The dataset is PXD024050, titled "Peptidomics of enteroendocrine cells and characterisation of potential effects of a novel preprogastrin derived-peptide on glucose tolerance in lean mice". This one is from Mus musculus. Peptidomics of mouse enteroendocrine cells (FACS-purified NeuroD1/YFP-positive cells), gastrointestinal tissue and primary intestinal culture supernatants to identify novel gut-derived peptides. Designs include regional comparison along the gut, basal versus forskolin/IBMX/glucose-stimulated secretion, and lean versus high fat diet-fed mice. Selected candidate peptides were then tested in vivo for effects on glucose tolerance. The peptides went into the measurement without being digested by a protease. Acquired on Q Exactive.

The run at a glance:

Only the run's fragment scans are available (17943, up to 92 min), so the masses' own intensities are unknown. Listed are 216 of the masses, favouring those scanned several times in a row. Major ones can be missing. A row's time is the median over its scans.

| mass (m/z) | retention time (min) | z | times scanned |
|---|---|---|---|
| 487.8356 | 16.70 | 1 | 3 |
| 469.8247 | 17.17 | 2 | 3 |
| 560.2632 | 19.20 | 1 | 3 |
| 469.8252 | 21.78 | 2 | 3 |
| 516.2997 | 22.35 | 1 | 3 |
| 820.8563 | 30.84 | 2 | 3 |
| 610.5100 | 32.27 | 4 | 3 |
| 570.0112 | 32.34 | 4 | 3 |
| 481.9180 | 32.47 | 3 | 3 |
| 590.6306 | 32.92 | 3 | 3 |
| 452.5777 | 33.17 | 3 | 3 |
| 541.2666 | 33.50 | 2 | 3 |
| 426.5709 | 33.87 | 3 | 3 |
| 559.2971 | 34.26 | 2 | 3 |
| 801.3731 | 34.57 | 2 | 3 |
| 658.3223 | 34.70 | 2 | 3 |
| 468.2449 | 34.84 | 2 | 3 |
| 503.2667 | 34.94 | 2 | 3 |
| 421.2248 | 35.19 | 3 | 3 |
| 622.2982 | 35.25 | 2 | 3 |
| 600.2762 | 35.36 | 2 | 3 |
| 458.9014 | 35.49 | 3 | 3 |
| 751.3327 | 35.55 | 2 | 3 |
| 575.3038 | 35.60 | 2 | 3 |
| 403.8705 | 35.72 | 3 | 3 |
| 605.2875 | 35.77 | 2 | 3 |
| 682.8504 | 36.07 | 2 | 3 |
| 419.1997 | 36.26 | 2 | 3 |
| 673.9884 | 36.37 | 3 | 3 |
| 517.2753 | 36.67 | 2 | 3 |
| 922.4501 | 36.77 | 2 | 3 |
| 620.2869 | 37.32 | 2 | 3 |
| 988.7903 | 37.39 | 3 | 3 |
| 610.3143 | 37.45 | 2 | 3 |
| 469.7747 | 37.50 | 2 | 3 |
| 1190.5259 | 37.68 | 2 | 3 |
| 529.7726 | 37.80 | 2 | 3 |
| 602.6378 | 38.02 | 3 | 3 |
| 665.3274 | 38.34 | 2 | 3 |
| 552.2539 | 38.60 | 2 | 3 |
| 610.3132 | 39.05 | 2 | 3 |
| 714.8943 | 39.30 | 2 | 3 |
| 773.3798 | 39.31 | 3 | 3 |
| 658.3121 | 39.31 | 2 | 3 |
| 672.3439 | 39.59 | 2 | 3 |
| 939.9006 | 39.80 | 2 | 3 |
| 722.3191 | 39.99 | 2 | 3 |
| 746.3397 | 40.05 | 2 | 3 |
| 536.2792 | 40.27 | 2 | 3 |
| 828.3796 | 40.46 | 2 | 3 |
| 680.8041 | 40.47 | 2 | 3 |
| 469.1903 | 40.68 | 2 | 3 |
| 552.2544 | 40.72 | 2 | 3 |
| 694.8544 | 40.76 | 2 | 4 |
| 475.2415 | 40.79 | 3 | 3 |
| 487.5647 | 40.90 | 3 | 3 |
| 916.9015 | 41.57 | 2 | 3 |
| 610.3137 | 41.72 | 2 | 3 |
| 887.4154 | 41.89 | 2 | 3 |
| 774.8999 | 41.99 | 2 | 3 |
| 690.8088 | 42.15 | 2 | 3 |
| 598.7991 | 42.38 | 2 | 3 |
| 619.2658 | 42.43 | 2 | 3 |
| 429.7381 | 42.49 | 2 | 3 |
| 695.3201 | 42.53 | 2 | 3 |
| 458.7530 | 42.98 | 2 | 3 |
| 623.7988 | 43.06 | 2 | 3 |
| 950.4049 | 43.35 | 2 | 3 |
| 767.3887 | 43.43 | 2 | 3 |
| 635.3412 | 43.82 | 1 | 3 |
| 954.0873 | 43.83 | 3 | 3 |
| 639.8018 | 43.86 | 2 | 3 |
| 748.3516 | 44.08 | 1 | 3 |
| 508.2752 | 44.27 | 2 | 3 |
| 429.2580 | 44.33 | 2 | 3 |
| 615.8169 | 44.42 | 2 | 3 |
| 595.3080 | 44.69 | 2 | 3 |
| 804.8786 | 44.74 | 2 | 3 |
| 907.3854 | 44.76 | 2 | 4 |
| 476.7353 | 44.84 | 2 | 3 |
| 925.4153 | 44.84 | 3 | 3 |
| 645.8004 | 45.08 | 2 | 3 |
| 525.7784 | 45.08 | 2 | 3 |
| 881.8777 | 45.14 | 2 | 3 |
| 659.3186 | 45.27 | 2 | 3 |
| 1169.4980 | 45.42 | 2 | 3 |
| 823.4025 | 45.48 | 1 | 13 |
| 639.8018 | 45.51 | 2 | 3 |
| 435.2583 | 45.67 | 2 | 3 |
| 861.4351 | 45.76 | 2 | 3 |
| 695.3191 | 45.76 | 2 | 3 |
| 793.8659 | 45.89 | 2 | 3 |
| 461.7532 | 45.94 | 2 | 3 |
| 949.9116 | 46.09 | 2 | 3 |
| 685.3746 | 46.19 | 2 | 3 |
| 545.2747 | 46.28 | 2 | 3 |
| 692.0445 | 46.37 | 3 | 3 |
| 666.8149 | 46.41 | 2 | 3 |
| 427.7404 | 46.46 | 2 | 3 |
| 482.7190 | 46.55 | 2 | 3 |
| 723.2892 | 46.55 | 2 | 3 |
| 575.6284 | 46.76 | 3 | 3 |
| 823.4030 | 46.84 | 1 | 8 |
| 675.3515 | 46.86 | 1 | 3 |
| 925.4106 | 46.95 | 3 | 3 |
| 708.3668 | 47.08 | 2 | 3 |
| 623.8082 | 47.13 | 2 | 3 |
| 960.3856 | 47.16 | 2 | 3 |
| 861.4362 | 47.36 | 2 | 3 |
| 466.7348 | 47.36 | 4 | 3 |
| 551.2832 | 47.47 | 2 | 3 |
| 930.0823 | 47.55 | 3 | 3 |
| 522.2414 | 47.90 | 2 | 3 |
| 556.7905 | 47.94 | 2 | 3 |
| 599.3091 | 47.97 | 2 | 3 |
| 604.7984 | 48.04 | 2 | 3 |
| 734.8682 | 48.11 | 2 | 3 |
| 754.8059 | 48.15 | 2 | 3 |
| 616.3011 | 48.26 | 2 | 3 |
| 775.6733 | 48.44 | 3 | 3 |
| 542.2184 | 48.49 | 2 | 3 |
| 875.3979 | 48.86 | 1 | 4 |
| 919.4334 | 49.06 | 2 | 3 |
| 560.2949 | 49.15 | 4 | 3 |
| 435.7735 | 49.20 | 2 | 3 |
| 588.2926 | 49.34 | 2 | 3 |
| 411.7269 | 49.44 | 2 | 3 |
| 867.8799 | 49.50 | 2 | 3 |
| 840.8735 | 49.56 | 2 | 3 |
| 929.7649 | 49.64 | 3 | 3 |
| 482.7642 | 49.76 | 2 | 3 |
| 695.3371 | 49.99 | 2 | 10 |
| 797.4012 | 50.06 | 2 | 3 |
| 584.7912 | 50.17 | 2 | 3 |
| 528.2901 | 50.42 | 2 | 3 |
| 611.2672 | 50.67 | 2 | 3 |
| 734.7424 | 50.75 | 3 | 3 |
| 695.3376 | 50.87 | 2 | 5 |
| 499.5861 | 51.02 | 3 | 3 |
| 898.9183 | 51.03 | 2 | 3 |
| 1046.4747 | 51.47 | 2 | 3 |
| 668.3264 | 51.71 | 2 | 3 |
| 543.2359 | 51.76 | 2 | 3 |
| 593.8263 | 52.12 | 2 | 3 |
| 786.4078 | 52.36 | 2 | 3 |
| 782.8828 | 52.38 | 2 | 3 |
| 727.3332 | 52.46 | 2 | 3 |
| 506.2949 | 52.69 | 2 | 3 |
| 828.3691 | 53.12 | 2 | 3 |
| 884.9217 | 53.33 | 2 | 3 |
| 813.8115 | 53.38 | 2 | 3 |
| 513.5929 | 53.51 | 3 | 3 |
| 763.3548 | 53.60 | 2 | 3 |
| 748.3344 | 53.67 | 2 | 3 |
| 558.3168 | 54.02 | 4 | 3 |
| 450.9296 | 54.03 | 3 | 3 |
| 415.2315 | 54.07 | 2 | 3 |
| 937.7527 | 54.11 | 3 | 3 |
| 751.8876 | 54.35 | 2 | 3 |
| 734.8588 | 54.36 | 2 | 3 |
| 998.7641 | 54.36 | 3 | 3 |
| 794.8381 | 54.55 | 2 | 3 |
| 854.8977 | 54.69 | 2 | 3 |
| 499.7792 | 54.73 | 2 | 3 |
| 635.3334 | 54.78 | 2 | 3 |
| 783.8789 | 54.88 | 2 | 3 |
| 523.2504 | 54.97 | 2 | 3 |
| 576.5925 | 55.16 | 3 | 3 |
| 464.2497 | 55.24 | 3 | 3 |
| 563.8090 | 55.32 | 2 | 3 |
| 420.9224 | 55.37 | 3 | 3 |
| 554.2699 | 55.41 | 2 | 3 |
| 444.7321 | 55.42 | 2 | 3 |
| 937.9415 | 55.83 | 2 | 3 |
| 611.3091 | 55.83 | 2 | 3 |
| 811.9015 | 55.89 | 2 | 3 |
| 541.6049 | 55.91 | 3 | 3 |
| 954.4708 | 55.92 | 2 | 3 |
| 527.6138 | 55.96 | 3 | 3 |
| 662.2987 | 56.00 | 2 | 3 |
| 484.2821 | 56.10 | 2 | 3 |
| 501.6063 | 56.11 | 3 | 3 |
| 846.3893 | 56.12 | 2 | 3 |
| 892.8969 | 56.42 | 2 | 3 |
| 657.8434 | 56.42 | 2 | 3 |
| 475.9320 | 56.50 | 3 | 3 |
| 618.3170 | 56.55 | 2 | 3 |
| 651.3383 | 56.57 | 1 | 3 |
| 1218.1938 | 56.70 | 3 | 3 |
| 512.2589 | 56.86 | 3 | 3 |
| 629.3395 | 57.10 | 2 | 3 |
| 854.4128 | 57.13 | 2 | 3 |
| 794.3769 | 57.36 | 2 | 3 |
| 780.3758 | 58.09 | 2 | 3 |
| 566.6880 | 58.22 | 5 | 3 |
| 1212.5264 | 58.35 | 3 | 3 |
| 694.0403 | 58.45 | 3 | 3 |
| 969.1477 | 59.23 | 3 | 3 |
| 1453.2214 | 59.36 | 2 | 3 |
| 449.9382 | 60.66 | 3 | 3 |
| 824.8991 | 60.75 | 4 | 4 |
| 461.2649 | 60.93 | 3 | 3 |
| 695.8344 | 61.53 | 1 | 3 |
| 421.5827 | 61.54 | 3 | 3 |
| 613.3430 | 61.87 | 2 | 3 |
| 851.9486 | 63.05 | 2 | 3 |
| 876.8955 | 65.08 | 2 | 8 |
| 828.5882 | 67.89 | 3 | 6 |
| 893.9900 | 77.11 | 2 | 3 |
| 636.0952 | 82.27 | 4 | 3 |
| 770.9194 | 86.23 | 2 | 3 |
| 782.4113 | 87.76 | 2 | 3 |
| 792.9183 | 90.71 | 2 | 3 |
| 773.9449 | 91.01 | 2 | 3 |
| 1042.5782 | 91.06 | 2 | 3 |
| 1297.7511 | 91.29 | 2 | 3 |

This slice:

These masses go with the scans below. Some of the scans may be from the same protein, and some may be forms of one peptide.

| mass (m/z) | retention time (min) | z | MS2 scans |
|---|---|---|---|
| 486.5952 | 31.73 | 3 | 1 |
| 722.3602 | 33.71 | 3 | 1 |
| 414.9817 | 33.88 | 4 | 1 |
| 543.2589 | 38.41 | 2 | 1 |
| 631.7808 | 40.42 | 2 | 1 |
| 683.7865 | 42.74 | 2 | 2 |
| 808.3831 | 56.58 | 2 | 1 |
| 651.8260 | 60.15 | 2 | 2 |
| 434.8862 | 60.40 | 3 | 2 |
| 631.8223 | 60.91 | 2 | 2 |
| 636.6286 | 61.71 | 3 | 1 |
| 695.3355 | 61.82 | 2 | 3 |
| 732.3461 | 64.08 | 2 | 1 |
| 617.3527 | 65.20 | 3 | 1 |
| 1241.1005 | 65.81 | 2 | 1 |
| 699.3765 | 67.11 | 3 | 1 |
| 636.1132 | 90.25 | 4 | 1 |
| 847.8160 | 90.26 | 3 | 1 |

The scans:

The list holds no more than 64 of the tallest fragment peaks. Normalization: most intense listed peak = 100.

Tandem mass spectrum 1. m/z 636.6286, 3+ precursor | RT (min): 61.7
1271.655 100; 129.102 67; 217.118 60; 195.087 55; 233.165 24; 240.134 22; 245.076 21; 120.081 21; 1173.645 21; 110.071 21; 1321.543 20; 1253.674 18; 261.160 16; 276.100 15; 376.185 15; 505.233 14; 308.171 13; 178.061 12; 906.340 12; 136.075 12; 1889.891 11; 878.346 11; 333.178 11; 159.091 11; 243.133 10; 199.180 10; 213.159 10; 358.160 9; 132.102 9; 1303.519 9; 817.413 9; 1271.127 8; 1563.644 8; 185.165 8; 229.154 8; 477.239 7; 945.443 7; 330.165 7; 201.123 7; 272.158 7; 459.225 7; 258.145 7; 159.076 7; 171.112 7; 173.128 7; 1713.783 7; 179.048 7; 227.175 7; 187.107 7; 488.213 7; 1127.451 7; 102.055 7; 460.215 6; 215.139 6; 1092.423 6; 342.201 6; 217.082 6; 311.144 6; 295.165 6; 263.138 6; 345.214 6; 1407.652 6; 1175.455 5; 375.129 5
Peak annotations: {"y2+": 217.118, "b2+": 195.087, "imm. H": 110.071, "b11+": 1321.543, "b3+": 308.171, "b8+": 906.340, "imm. W": 159.091, "int. IED": 358.160, "b11-H2O+": 1303.519, "b13+": 1563.644, "y14+": 1713.783, "y1-H2O+": 102.055, "b9+": 1092.423, "y3+": 345.214, "b10-H2O+": 1175.455}
Hits:
1. GHIEDC[Carbamidomethyl]GHWTQIEKPT 0.90

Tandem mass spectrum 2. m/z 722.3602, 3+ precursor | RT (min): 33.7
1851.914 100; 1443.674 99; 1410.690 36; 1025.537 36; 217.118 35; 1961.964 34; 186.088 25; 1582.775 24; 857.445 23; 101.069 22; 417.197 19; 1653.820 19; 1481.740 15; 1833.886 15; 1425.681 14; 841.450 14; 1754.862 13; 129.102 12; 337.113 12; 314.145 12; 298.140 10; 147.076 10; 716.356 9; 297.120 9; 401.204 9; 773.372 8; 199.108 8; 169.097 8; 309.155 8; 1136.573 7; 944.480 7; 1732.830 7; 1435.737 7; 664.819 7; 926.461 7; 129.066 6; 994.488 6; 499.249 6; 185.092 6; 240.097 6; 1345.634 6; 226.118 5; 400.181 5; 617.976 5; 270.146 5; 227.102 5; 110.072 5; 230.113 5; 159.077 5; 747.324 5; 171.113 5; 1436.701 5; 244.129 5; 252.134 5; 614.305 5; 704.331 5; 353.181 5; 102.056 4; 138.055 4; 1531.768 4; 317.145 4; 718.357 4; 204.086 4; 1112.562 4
Peak annotations: {"y18+": 1851.914, "y13+": 1410.690, "y19-H2O+": 1961.964, "b2+": 186.088, "y15+": 1582.775, "imm. Q": 101.069, "y4+": 417.197, "y16+": 1653.820, "y14+": 1481.740, "y17+": 1754.862, "b3+": 314.145, "int. PAE": 298.140, "y7+": 716.356, "b3-NH3+": 297.120, "int. PT": 199.108, "int. AP": 169.097, "y18++": 926.461, "int. QP": 226.118, "y18+++": 617.976, "int. PTA": 270.146, "int. PT-CO": 171.113, "int. ATA": 244.129, "int. PTA-H2O": 252.134, "y1-H2O+": 102.056}
Hits:
1. GQQPTATAPTRPQDGNKPAET 0.90

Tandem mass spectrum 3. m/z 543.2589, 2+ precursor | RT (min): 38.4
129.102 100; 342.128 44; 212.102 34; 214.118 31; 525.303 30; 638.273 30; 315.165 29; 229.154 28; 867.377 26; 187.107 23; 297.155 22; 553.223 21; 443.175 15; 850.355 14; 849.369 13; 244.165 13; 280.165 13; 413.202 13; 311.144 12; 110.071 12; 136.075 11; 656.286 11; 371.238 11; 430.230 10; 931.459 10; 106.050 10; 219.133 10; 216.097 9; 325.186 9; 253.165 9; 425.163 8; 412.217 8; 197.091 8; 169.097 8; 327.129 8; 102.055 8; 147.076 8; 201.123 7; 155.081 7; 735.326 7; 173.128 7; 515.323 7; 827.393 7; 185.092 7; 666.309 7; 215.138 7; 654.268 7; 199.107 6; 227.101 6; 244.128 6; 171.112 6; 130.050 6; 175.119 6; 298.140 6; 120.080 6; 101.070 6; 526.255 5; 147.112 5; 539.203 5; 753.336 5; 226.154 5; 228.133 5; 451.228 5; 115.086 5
Peak annotations: {"int. PED": 342.128, "b2+": 214.118, "b6-H2O+": 638.273, "b3+": 315.165, "b8+": 867.377, "b3-H2O+": 297.155, "int. PEDPN": 553.223, "int. TPED": 443.175, "b8-NH3+": 850.355, "b8-H2O+": 849.369, "y4-NH3+": 413.202, "b6+": 656.286, "y4+": 430.230, "y1+": 106.050, "y2+": 219.133, "int. PNL": 325.186, "b4+": 412.217, "b2-NH3+": 197.091, "int. DPN": 327.129, "imm. E": 102.055, "y2-H2O+": 201.123, "b7-H2O+": 735.326, "int. PEDPNL": 666.309, "b3-NH3+": 298.140, "b7+": 753.336}
Hits:
1. VNTPEDPNLS 0.98

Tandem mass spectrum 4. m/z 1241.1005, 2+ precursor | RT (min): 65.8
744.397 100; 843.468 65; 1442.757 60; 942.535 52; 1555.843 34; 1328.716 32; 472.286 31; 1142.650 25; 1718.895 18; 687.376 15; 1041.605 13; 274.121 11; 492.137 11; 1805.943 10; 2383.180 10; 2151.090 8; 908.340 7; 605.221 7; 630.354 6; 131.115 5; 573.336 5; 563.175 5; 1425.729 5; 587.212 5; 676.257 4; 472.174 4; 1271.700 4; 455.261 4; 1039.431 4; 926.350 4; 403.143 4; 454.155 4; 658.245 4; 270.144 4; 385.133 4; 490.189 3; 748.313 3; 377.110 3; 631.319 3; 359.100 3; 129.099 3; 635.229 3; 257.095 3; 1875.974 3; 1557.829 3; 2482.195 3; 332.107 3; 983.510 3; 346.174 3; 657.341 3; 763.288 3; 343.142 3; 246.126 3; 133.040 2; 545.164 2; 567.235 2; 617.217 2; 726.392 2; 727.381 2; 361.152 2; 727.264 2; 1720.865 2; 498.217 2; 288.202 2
Peak annotations: {"y8+": 744.397, "y9+": 843.468, "y15+": 1442.757, "y10+": 942.535, "y16+": 1555.843, "y14+": 1328.716, "y4+": 472.286, "y12+": 1142.650, "y17+": 1718.895, "y7+": 687.376, "y11+": 1041.605, "b2+": 274.121, "int. C[Carbamidomethyl]SED": 492.137, "y18+": 1805.943, "b8-H2O+": 908.340, "b5+": 605.221, "y6+": 630.354, "y5+": 573.336, "y15-NH3+": 1425.729, "b5-H2O+": 587.212, "b6+": 676.257, "y13+": 1271.700, "y4-NH3+": 455.261, "b9+": 1039.431, "b8+": 926.350, "int. SEDA": 403.143, "b6-H2O+": 658.245, "b4+": 490.189, "int. C[Carbamidomethyl]SE": 377.110, "int. C[Carbamidomethyl]SE-H2O": 359.100, "int. SED": 332.107, "b7+": 763.288, "b3-H2O+": 343.142, "a2+": 246.126, "y8-H2O+": 726.392, "y8-NH3+": 727.381, "b3+": 361.152, "y2+": 288.202}
Hits:
1. LC[Carbamidomethyl]SEDASYINGETVVVGGGTPSRL 0.99

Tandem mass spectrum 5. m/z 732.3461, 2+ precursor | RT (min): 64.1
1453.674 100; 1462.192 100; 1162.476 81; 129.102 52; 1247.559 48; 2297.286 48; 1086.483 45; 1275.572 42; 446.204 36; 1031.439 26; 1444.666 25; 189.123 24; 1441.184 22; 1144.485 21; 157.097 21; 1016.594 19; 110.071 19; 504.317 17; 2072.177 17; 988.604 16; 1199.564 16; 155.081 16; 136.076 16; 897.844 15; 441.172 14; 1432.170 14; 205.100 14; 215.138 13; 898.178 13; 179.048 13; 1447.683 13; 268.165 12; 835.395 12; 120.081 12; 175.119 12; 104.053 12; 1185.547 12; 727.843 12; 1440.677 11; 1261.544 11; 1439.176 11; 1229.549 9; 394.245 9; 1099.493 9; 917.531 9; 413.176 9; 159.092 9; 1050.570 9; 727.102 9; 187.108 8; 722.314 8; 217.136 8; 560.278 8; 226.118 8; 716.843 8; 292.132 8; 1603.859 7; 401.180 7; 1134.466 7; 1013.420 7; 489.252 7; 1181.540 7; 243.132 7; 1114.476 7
Peak annotations: {"b10+": 1162.476, "b11+": 1275.572, "b9+": 1031.439, "y2+": 189.123, "imm. H": 110.071, "imm. Y": 136.076, "b4+": 441.172, "imm. M": 104.053, "a4+": 413.176, "int. PKYSDM": 722.314, "b9-H2O+": 1013.420}
Hits:
1. STDHPKYSDMIVA 0.90

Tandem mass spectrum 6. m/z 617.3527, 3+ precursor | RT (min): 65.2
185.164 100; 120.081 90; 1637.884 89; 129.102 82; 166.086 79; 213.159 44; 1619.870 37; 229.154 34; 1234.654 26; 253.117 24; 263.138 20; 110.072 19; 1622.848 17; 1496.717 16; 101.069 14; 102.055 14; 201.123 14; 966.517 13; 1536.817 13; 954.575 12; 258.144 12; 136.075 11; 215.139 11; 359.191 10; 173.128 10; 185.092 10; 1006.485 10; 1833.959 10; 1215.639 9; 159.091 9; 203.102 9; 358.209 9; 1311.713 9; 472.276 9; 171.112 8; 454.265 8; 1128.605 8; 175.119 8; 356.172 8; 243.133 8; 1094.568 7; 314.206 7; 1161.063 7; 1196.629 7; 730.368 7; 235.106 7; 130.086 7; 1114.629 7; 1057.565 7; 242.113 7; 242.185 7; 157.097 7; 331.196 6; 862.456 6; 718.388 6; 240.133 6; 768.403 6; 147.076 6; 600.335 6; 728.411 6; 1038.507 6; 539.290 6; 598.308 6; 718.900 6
Peak annotations: {"a2+": 185.164, "imm. F": 120.081, "y17+": 1637.884, "int. GV-CO": 129.102, "y1+": 166.086, "b2+": 213.159, "y17-H2O+": 1619.870, "y2+": 253.117, "imm. Q": 101.069, "int. VT": 201.123, "y16+": 1536.817, "int. TGV": 258.144, "int. VTTG": 359.191, "int. VT-CO": 173.128, "int. TT-H2O": 185.092, "int. TT": 203.102, "int. KQT": 358.209, "b5+": 472.276, "b5-H2O+": 454.265, "b3+": 314.206, "y2-H2O+": 235.106, "int. LK": 242.185, "int. GV": 157.097, "y15++": 718.388, "int. TGV-H2O": 240.133, "y11+": 1038.507}
Hits:
1. LVTTGVLKQTKGVGASGSF 0.90

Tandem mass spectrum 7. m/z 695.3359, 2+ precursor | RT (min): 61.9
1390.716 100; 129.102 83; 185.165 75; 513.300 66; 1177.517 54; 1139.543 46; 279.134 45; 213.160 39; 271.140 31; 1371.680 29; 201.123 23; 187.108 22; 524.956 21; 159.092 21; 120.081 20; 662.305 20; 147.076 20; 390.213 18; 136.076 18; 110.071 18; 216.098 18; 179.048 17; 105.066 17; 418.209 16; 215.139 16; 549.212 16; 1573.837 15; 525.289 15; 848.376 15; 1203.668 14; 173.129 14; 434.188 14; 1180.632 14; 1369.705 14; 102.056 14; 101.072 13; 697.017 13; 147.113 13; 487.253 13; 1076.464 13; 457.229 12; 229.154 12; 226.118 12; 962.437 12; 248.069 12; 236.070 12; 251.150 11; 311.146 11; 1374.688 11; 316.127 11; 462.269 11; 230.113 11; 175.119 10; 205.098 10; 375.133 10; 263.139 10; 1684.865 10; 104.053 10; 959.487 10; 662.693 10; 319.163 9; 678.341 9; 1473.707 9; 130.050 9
Peak annotations: {"y1-H2O+": 129.102, "a2+": 185.165, "y10+": 1177.517, "b2+": 213.160, "imm. W": 159.092, "y6+": 662.305, "y5+": 549.212, "y7+": 848.376, "y4+": 434.188, "y1+": 147.113, "y9+": 1076.464, "y8+": 962.437, "y3+": 319.163}
Hits:
1. IVTNNWLDDGDK 0.99

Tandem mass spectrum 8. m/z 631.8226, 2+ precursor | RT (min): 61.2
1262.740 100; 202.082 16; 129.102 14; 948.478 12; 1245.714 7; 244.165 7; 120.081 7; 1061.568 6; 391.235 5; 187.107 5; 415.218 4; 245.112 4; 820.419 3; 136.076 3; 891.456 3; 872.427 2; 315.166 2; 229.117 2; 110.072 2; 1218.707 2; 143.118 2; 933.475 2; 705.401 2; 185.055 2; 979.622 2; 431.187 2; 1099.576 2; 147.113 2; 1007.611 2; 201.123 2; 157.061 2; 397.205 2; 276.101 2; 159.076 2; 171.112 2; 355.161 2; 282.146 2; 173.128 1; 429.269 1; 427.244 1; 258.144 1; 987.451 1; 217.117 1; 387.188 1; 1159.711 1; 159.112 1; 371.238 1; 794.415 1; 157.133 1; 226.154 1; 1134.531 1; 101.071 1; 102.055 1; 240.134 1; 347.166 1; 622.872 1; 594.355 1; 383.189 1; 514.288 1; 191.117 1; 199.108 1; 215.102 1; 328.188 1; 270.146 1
Peak annotations: {"b2+": 202.082, "y1-H2O+": 129.102, "y9+": 948.478, "y2+": 244.165, "imm. F": 120.081, "y10+": 1061.568, "y3+": 391.235, "y7+": 820.419, "y8+": 891.456, "b3+": 315.166, "b2-NH3+": 185.055, "y1+": 147.113, "b4-NH3+": 355.161, "y2-H2O+": 226.154}
Hits:
1. SNLGADNSIFPK 0.99

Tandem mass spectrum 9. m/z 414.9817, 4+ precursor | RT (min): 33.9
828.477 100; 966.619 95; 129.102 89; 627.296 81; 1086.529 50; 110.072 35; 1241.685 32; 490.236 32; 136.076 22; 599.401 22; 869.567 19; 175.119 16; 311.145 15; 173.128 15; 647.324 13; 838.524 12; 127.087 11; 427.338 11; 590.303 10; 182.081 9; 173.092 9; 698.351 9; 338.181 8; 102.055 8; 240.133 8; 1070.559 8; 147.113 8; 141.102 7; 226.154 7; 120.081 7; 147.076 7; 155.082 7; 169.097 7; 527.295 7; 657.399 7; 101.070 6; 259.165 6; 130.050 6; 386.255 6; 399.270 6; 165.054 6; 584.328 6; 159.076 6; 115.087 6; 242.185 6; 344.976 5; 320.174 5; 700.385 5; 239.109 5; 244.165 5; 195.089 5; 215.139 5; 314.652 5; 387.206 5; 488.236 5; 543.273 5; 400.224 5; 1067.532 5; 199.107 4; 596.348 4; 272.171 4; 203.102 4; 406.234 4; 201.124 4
Peak annotations: {"y9+": 966.619, "y1-H2O+": 129.102, "y5+": 599.401, "y8+": 869.567, "imm. E": 102.055, "y1+": 147.113, "a2+": 203.102, "y2-NH3+": 201.124}
Hits:
1. TENSTSAPAAKPKRAK 0.90

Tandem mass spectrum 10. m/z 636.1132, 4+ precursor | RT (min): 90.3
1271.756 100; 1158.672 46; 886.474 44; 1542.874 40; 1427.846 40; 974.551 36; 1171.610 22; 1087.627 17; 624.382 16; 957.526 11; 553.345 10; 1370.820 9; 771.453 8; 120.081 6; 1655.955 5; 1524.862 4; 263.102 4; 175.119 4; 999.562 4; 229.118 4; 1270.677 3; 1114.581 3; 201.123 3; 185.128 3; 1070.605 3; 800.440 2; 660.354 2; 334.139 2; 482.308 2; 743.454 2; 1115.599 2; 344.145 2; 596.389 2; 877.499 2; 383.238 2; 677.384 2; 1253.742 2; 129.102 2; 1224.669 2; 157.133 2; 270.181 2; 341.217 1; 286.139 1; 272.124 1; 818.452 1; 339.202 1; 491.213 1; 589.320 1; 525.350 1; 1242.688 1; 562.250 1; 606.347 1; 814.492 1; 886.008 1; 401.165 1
Peak annotations: {"y12+": 1271.756, "y11+": 1158.672, "b8+": 886.474, "y15+": 1542.874, "y14+": 1427.846, "y9+": 974.551, "b11+": 1171.610, "y10+": 1087.627, "b6+": 624.382, "y9-NH3+": 957.526, "b5+": 553.345, "y13+": 1370.820, "b7+": 771.453, "imm. F": 120.081, "y16+": 1655.955, "y15-H2O+": 1524.862, "int. FD": 263.102, "y1+": 175.119, "b9+": 999.562, "int. DL": 229.118, "b12+": 1270.677, "b10+": 1114.581, "int. SI": 201.123, "int. LA": 185.128, "y10-NH3+": 1070.605, "y6-NH3+": 660.354, "int. AFD": 334.139, "b4+": 482.308, "a7+": 743.454, "int. DLD": 344.145, "a6+": 596.389, "y8+": 877.499, "b3+": 383.238, "y6+": 677.384, "y12-H2O+": 1253.742, "int. LA-CO": 157.133, "int. GVL": 270.181, "int. GVLA": 341.217, "int. LDG": 286.139, "int. DGV": 272.124, "int. FDLD": 491.213, "y5-NH3+": 589.320, "a5+": 525.350, "a12+": 1242.688, "y5+": 606.347, "int. DLDG": 401.165}
Hits:
1. [Acetyl]-ALRVAAFDLDGVLALPSIAGAFRR 0.99

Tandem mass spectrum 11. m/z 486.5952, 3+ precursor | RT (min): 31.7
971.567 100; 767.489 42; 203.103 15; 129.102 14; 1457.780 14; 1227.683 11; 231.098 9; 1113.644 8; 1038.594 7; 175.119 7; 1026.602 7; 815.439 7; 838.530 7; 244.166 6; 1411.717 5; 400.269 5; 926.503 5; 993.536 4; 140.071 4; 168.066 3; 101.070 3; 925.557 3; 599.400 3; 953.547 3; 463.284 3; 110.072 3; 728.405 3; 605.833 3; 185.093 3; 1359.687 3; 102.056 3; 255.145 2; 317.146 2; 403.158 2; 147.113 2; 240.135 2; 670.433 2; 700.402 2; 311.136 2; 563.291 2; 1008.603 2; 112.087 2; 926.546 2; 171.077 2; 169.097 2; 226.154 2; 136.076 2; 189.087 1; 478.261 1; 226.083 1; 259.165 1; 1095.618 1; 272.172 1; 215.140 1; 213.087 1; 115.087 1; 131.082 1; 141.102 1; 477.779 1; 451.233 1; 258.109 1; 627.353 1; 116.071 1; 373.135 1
Relative to scan 9, this peptide measures about 199.13 Da lighter. Moved by the same mass: scan 9's y5+ to 400.269 (y3+ here), y8+ to 670.433 (y6+ here), y9+ to 767.489 (y7+ here).
Peak annotations: {"y7+": 767.489, "a2+": 203.103, "prec+": 1457.780, "y12+": 1227.683, "b2+": 231.098, "y11+": 1113.644, "y1+": 175.119, "y10+": 1026.602, "y8+": 838.530, "y3+": 400.269, "y9+": 925.557, "y5+": 599.400, "y9++": 463.284, "y12-NH3++": 605.833, "imm. E": 102.056, "a3+": 317.146, "int. APA": 240.135, "y6+": 670.433, "y10-H2O+": 1008.603, "imm. R-NH3": 112.087, "y11-H2O+": 1095.618, "b2-H2O+": 213.087}
Hits:
1. TENSTSAPAAKPKR 0.95

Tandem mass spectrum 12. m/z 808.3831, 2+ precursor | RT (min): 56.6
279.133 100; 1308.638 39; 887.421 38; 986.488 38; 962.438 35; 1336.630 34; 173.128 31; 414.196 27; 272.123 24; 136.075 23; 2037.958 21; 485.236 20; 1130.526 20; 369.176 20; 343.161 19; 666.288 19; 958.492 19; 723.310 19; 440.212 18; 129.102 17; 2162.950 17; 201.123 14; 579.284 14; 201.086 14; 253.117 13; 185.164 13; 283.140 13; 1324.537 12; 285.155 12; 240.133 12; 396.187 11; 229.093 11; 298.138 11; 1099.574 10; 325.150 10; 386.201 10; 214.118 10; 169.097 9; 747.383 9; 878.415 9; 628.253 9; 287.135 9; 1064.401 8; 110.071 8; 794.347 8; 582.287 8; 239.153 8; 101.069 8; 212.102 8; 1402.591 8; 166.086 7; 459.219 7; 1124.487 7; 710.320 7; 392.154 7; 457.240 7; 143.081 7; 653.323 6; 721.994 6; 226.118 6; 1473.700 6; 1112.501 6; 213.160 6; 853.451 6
Peak annotations: no assignments
Hits: unassigned
Part of the spectrum fits: AEAAAAPAPAAGPGQMSF (2+, m/z 807.88): y1+ 166.086, b2+ 201.086, y2+ 253.117, b3+ 272.123, b4+ 343.161, b5+ 414.196, b6+ 485.236, b7+ 582.287, b8+ 653.323, y6+ 666.288, y7+ 723.310, y8+ 794.347, y10+ 962.438, y12+ 1130.526

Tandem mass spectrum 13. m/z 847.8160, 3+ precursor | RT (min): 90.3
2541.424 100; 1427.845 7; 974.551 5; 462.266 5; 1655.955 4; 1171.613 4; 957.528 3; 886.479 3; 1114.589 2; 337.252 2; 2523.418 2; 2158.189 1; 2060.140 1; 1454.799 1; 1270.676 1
Same neutral mass as scan 10, in a different charge state and at about the same time. Recurring here: that scan's b8+, b10+, b11+, b12+, y9+, y14+ and y16+.
Peak annotations: {"prec+": 2541.424, "y14+": 1427.845, "y9+": 974.551, "y16+": 1655.955, "b11+": 1171.613, "y9-NH3+": 957.528, "b8+": 886.479, "b10+": 1114.589, "y20+": 2060.140, "b14+": 1454.799, "b12+": 1270.676}
Hits:
1. [Acetyl]-ALRVAAFDLDGVLALPSIAGAFRR 0.90

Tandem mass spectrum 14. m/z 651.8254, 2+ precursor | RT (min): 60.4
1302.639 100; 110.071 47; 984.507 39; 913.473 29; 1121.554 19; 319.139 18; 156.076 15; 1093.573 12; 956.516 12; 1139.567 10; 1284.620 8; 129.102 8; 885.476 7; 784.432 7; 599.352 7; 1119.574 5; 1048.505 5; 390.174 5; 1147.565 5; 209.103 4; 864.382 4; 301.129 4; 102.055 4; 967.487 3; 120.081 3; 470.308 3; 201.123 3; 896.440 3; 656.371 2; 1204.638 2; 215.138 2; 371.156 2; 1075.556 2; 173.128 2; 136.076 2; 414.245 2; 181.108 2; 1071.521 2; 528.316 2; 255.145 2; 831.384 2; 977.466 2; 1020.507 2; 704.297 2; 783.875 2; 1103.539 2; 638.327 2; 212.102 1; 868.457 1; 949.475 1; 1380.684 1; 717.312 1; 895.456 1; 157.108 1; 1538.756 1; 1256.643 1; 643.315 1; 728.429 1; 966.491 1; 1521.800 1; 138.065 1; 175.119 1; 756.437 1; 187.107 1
Peak annotations: {"prec+": 1302.639, "imm. H": 110.071, "y1+": 156.076, "a11+": 1119.574, "b10+": 1048.505, "b11+": 1147.565, "b8+": 864.382, "imm. E": 102.055, "imm. F": 120.081, "y2+": 255.145, "b9+": 977.466, "a10+": 1020.507, "a9+": 949.475, "b7+": 717.312, "prec-NH3++": 643.315, "y1-H2O+": 138.065}
Hits:
1. RASDETGFIAVH 0.90
Likely also present: RSLLEGQEAHY (2+, m/z 651.83): y2+ 319.139, y3+ 390.174, b4+ 470.308, b5+ 599.352, b6+ 656.371, y6+ 704.297, b7+ 784.432, b8+ 913.473, b9+ 984.507

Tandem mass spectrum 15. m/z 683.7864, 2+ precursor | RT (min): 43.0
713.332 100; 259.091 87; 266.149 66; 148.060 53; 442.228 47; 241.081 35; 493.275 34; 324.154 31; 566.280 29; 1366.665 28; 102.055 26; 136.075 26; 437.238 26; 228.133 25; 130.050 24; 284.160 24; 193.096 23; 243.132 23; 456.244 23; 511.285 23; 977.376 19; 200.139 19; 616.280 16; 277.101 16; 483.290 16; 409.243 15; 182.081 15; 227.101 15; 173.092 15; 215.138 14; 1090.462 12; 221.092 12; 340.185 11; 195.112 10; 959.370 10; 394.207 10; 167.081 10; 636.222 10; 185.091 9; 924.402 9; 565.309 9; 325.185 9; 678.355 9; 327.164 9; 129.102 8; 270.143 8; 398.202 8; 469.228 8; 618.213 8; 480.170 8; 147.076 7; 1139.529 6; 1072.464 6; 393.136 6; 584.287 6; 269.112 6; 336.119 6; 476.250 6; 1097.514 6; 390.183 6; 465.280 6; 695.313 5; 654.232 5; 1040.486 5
Peak annotations: {"y6+": 713.332, "y2-H2O+": 259.091, "y1+": 148.060, "int. PPE": 324.154, "int. PPEIE": 566.280, "imm. E": 102.055, "imm. Y": 136.075, "int. PPEI": 437.238, "y1-H2O+": 130.050, "a2+": 193.096, "b10+": 977.376, "y5+": 616.280, "y2+": 277.101, "b11+": 1090.462, "b2+": 221.092, "int. PEI": 340.185, "b10-H2O+": 959.370, "b7-H2O+": 636.222, "int. PEIE": 469.228, "b5+": 480.170, "b4+": 393.136, "int. YGD": 336.119, "y3+": 390.183, "y6-H2O+": 695.313, "b7+": 654.232}
Hits:
1. GYGDSSSPPEIEE 0.99

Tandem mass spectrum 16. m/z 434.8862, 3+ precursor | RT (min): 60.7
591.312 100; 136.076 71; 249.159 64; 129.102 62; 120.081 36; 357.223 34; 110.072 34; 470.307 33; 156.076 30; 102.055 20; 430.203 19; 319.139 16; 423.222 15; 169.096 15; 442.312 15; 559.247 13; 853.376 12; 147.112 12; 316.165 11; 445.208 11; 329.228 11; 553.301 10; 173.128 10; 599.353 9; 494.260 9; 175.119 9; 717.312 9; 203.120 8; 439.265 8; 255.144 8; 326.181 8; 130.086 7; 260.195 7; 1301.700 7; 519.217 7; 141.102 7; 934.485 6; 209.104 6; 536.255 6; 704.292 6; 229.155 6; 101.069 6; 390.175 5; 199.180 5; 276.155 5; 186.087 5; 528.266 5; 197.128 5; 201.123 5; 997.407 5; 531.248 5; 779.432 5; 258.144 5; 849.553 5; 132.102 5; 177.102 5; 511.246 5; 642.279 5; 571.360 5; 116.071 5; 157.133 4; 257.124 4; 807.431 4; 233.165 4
The same neutral mass as scan 14, at another charge and at about the same time. The peaks in common include scan 14's b7+, y1+ and y2+.
Peak annotations: {"imm. F": 120.081, "imm. H": 110.072, "y1+": 156.076, "imm. E": 102.055, "b4+": 430.203, "b5+": 559.247, "b7+": 717.312, "y4+": 439.265, "y2+": 255.144, "y3+": 326.181, "a5+": 531.248, "b6-H2O+": 642.279}
Hits:
1. RASDETGFIAVH 0.99

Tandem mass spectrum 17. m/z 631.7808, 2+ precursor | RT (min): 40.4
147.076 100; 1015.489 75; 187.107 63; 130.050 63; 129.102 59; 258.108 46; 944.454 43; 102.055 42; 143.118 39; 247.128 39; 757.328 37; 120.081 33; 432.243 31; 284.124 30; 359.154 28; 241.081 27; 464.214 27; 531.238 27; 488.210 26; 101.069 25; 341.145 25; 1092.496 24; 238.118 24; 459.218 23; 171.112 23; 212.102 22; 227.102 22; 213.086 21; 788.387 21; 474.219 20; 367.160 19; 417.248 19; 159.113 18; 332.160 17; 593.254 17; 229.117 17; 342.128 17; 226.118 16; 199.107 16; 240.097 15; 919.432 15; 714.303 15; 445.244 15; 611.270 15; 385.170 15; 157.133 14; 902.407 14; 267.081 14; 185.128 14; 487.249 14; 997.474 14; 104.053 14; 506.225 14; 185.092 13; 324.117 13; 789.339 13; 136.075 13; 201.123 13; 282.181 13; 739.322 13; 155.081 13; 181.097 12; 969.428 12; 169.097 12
Peak annotations: {"y1+": 147.076, "y1-NH3+": 130.050, "y2-H2O+": 258.108, "imm. E": 102.055, "y7+": 757.328, "imm. F": 120.081, "int. PEG": 284.124, "b3+": 359.154, "y5+": 531.238, "b4-H2O+": 488.210, "a1+": 101.069, "b3-H2O+": 341.145, "b2-H2O+": 212.102, "b2-NH3+": 213.086, "y4+": 474.219, "b3-NH3+": 342.128, "b6-H2O+": 714.303, "int. PEGPTE": 611.270, "int. EGPT": 385.170, "b4+": 506.225, "b7+": 789.339, "y7-H2O+": 739.322, "b9-H2O+": 969.428}
Hits:
1. QTEFPEGPTEQ 0.99

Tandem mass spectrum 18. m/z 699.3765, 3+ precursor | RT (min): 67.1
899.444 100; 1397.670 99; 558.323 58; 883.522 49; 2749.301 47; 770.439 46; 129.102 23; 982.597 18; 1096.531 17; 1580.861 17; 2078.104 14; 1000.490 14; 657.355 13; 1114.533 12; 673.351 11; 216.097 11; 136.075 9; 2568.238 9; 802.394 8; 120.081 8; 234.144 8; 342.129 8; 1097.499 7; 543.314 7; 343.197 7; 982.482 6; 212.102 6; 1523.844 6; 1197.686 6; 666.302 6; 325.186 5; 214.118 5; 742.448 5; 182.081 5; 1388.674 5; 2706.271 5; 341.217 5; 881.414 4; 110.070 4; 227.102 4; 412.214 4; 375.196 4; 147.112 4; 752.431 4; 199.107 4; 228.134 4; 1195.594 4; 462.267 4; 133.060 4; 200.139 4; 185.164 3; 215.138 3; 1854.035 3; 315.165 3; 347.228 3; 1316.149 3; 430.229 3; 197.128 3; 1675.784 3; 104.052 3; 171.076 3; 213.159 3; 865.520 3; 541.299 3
Peak annotations: {"y8+": 899.444, "y5+": 558.323, "b9+": 883.522, "b8+": 770.439, "y1-H2O+": 129.102, "b10+": 982.597, "y10-H2O+": 1096.531, "y9+": 1000.490, "b7+": 657.355, "y10+": 1114.533, "y6+": 673.351, "int. NT": 216.097, "y7+": 802.394, "y2+": 234.144, "int. PED": 342.129, "y10-NH3+": 1097.499, "b5+": 543.314, "y9-H2O+": 982.482, "int. PN": 212.102, "b12+": 1197.686, "int. PNL": 325.186, "int. VN": 214.118, "a8+": 742.448, "int. IGGI": 341.217, "int. PE": 227.102, "b4-H2O+": 412.214, "y1+": 147.112, "b8-H2O+": 752.431, "int. TP": 199.107, "int. NL": 228.134, "y11-H2O+": 1195.594, "b2+": 200.139, "int. LV-CO": 185.164, "int. VNT": 315.165, "y3+": 347.228, "b4+": 430.229, "int. LV": 213.159, "b9-H2O+": 865.520, "y5-NH3+": 541.299}
Hits:
1. KATEIGGILVNTPEDPNLSK 0.99

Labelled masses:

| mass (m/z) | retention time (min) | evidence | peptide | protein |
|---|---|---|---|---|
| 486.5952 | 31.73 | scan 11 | TENSTSAPAAKPKR | H1-0 |
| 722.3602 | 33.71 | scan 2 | GQQPTATAPTRPQDGNKPAET | Ewsr1 |
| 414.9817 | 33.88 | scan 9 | TENSTSAPAAKPKRAK | H1-0 |
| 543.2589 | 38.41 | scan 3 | VNTPEDPNLS | Ephx2 |
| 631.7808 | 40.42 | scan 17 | QTEFPEGPTEQ | Ephx2 |
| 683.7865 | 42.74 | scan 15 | GYGDSSSPPEIEE | Ephx2 |
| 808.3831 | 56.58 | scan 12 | no label | - |
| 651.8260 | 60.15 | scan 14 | RASDETGFIAVH | Ephx2 |
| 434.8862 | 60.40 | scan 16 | RASDETGFIAVH | Ephx2 |
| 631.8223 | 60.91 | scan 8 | SNLGADNSIFPK | Muc13 |
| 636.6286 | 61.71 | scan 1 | GHIEDC[Carbamidomethyl]GHWTQIEKPT | Ephx2 |
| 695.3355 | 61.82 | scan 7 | IVTNNWLDDGDK | Ephx2 |
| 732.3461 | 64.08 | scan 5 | STDHPKYSDMIVA | H1-0 |
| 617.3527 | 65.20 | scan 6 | LVTTGVLKQTKGVGASGSF | H1-0 |
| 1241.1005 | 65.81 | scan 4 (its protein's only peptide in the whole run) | LC[Carbamidomethyl]SEDASYINGETVVVGGGTPSRL | Dhrs4 (rests on one peptide) |
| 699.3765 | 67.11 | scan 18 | KATEIGGILVNTPEDPNLSK | Ephx2 |
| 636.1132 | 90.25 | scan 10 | [Acetyl]-ALRVAAFDLDGVLALPSIAGAFRR | Ephx2 |
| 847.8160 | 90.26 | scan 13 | [Acetyl]-ALRVAAFDLDGVLALPSIAGAFRR | Ephx2 |

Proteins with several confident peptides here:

- Scans 1, 3, 7, 10, 13, 14, 15, 16, 17 and 18: 8 peptides of Bifunctional epoxide hydrolase 2 (Ephx2, P34914). These scans cover residues 2-25, 42-52, 121-132, 293-305, 408-439 and 516-531 of its 554 residues.
- Scans 5, 6, 9 and 11: 4 peptides of Histone H1.0 (H1-0, P10922). These scans cover residues 2-17, 22-34 and 75-93 of its 194 residues.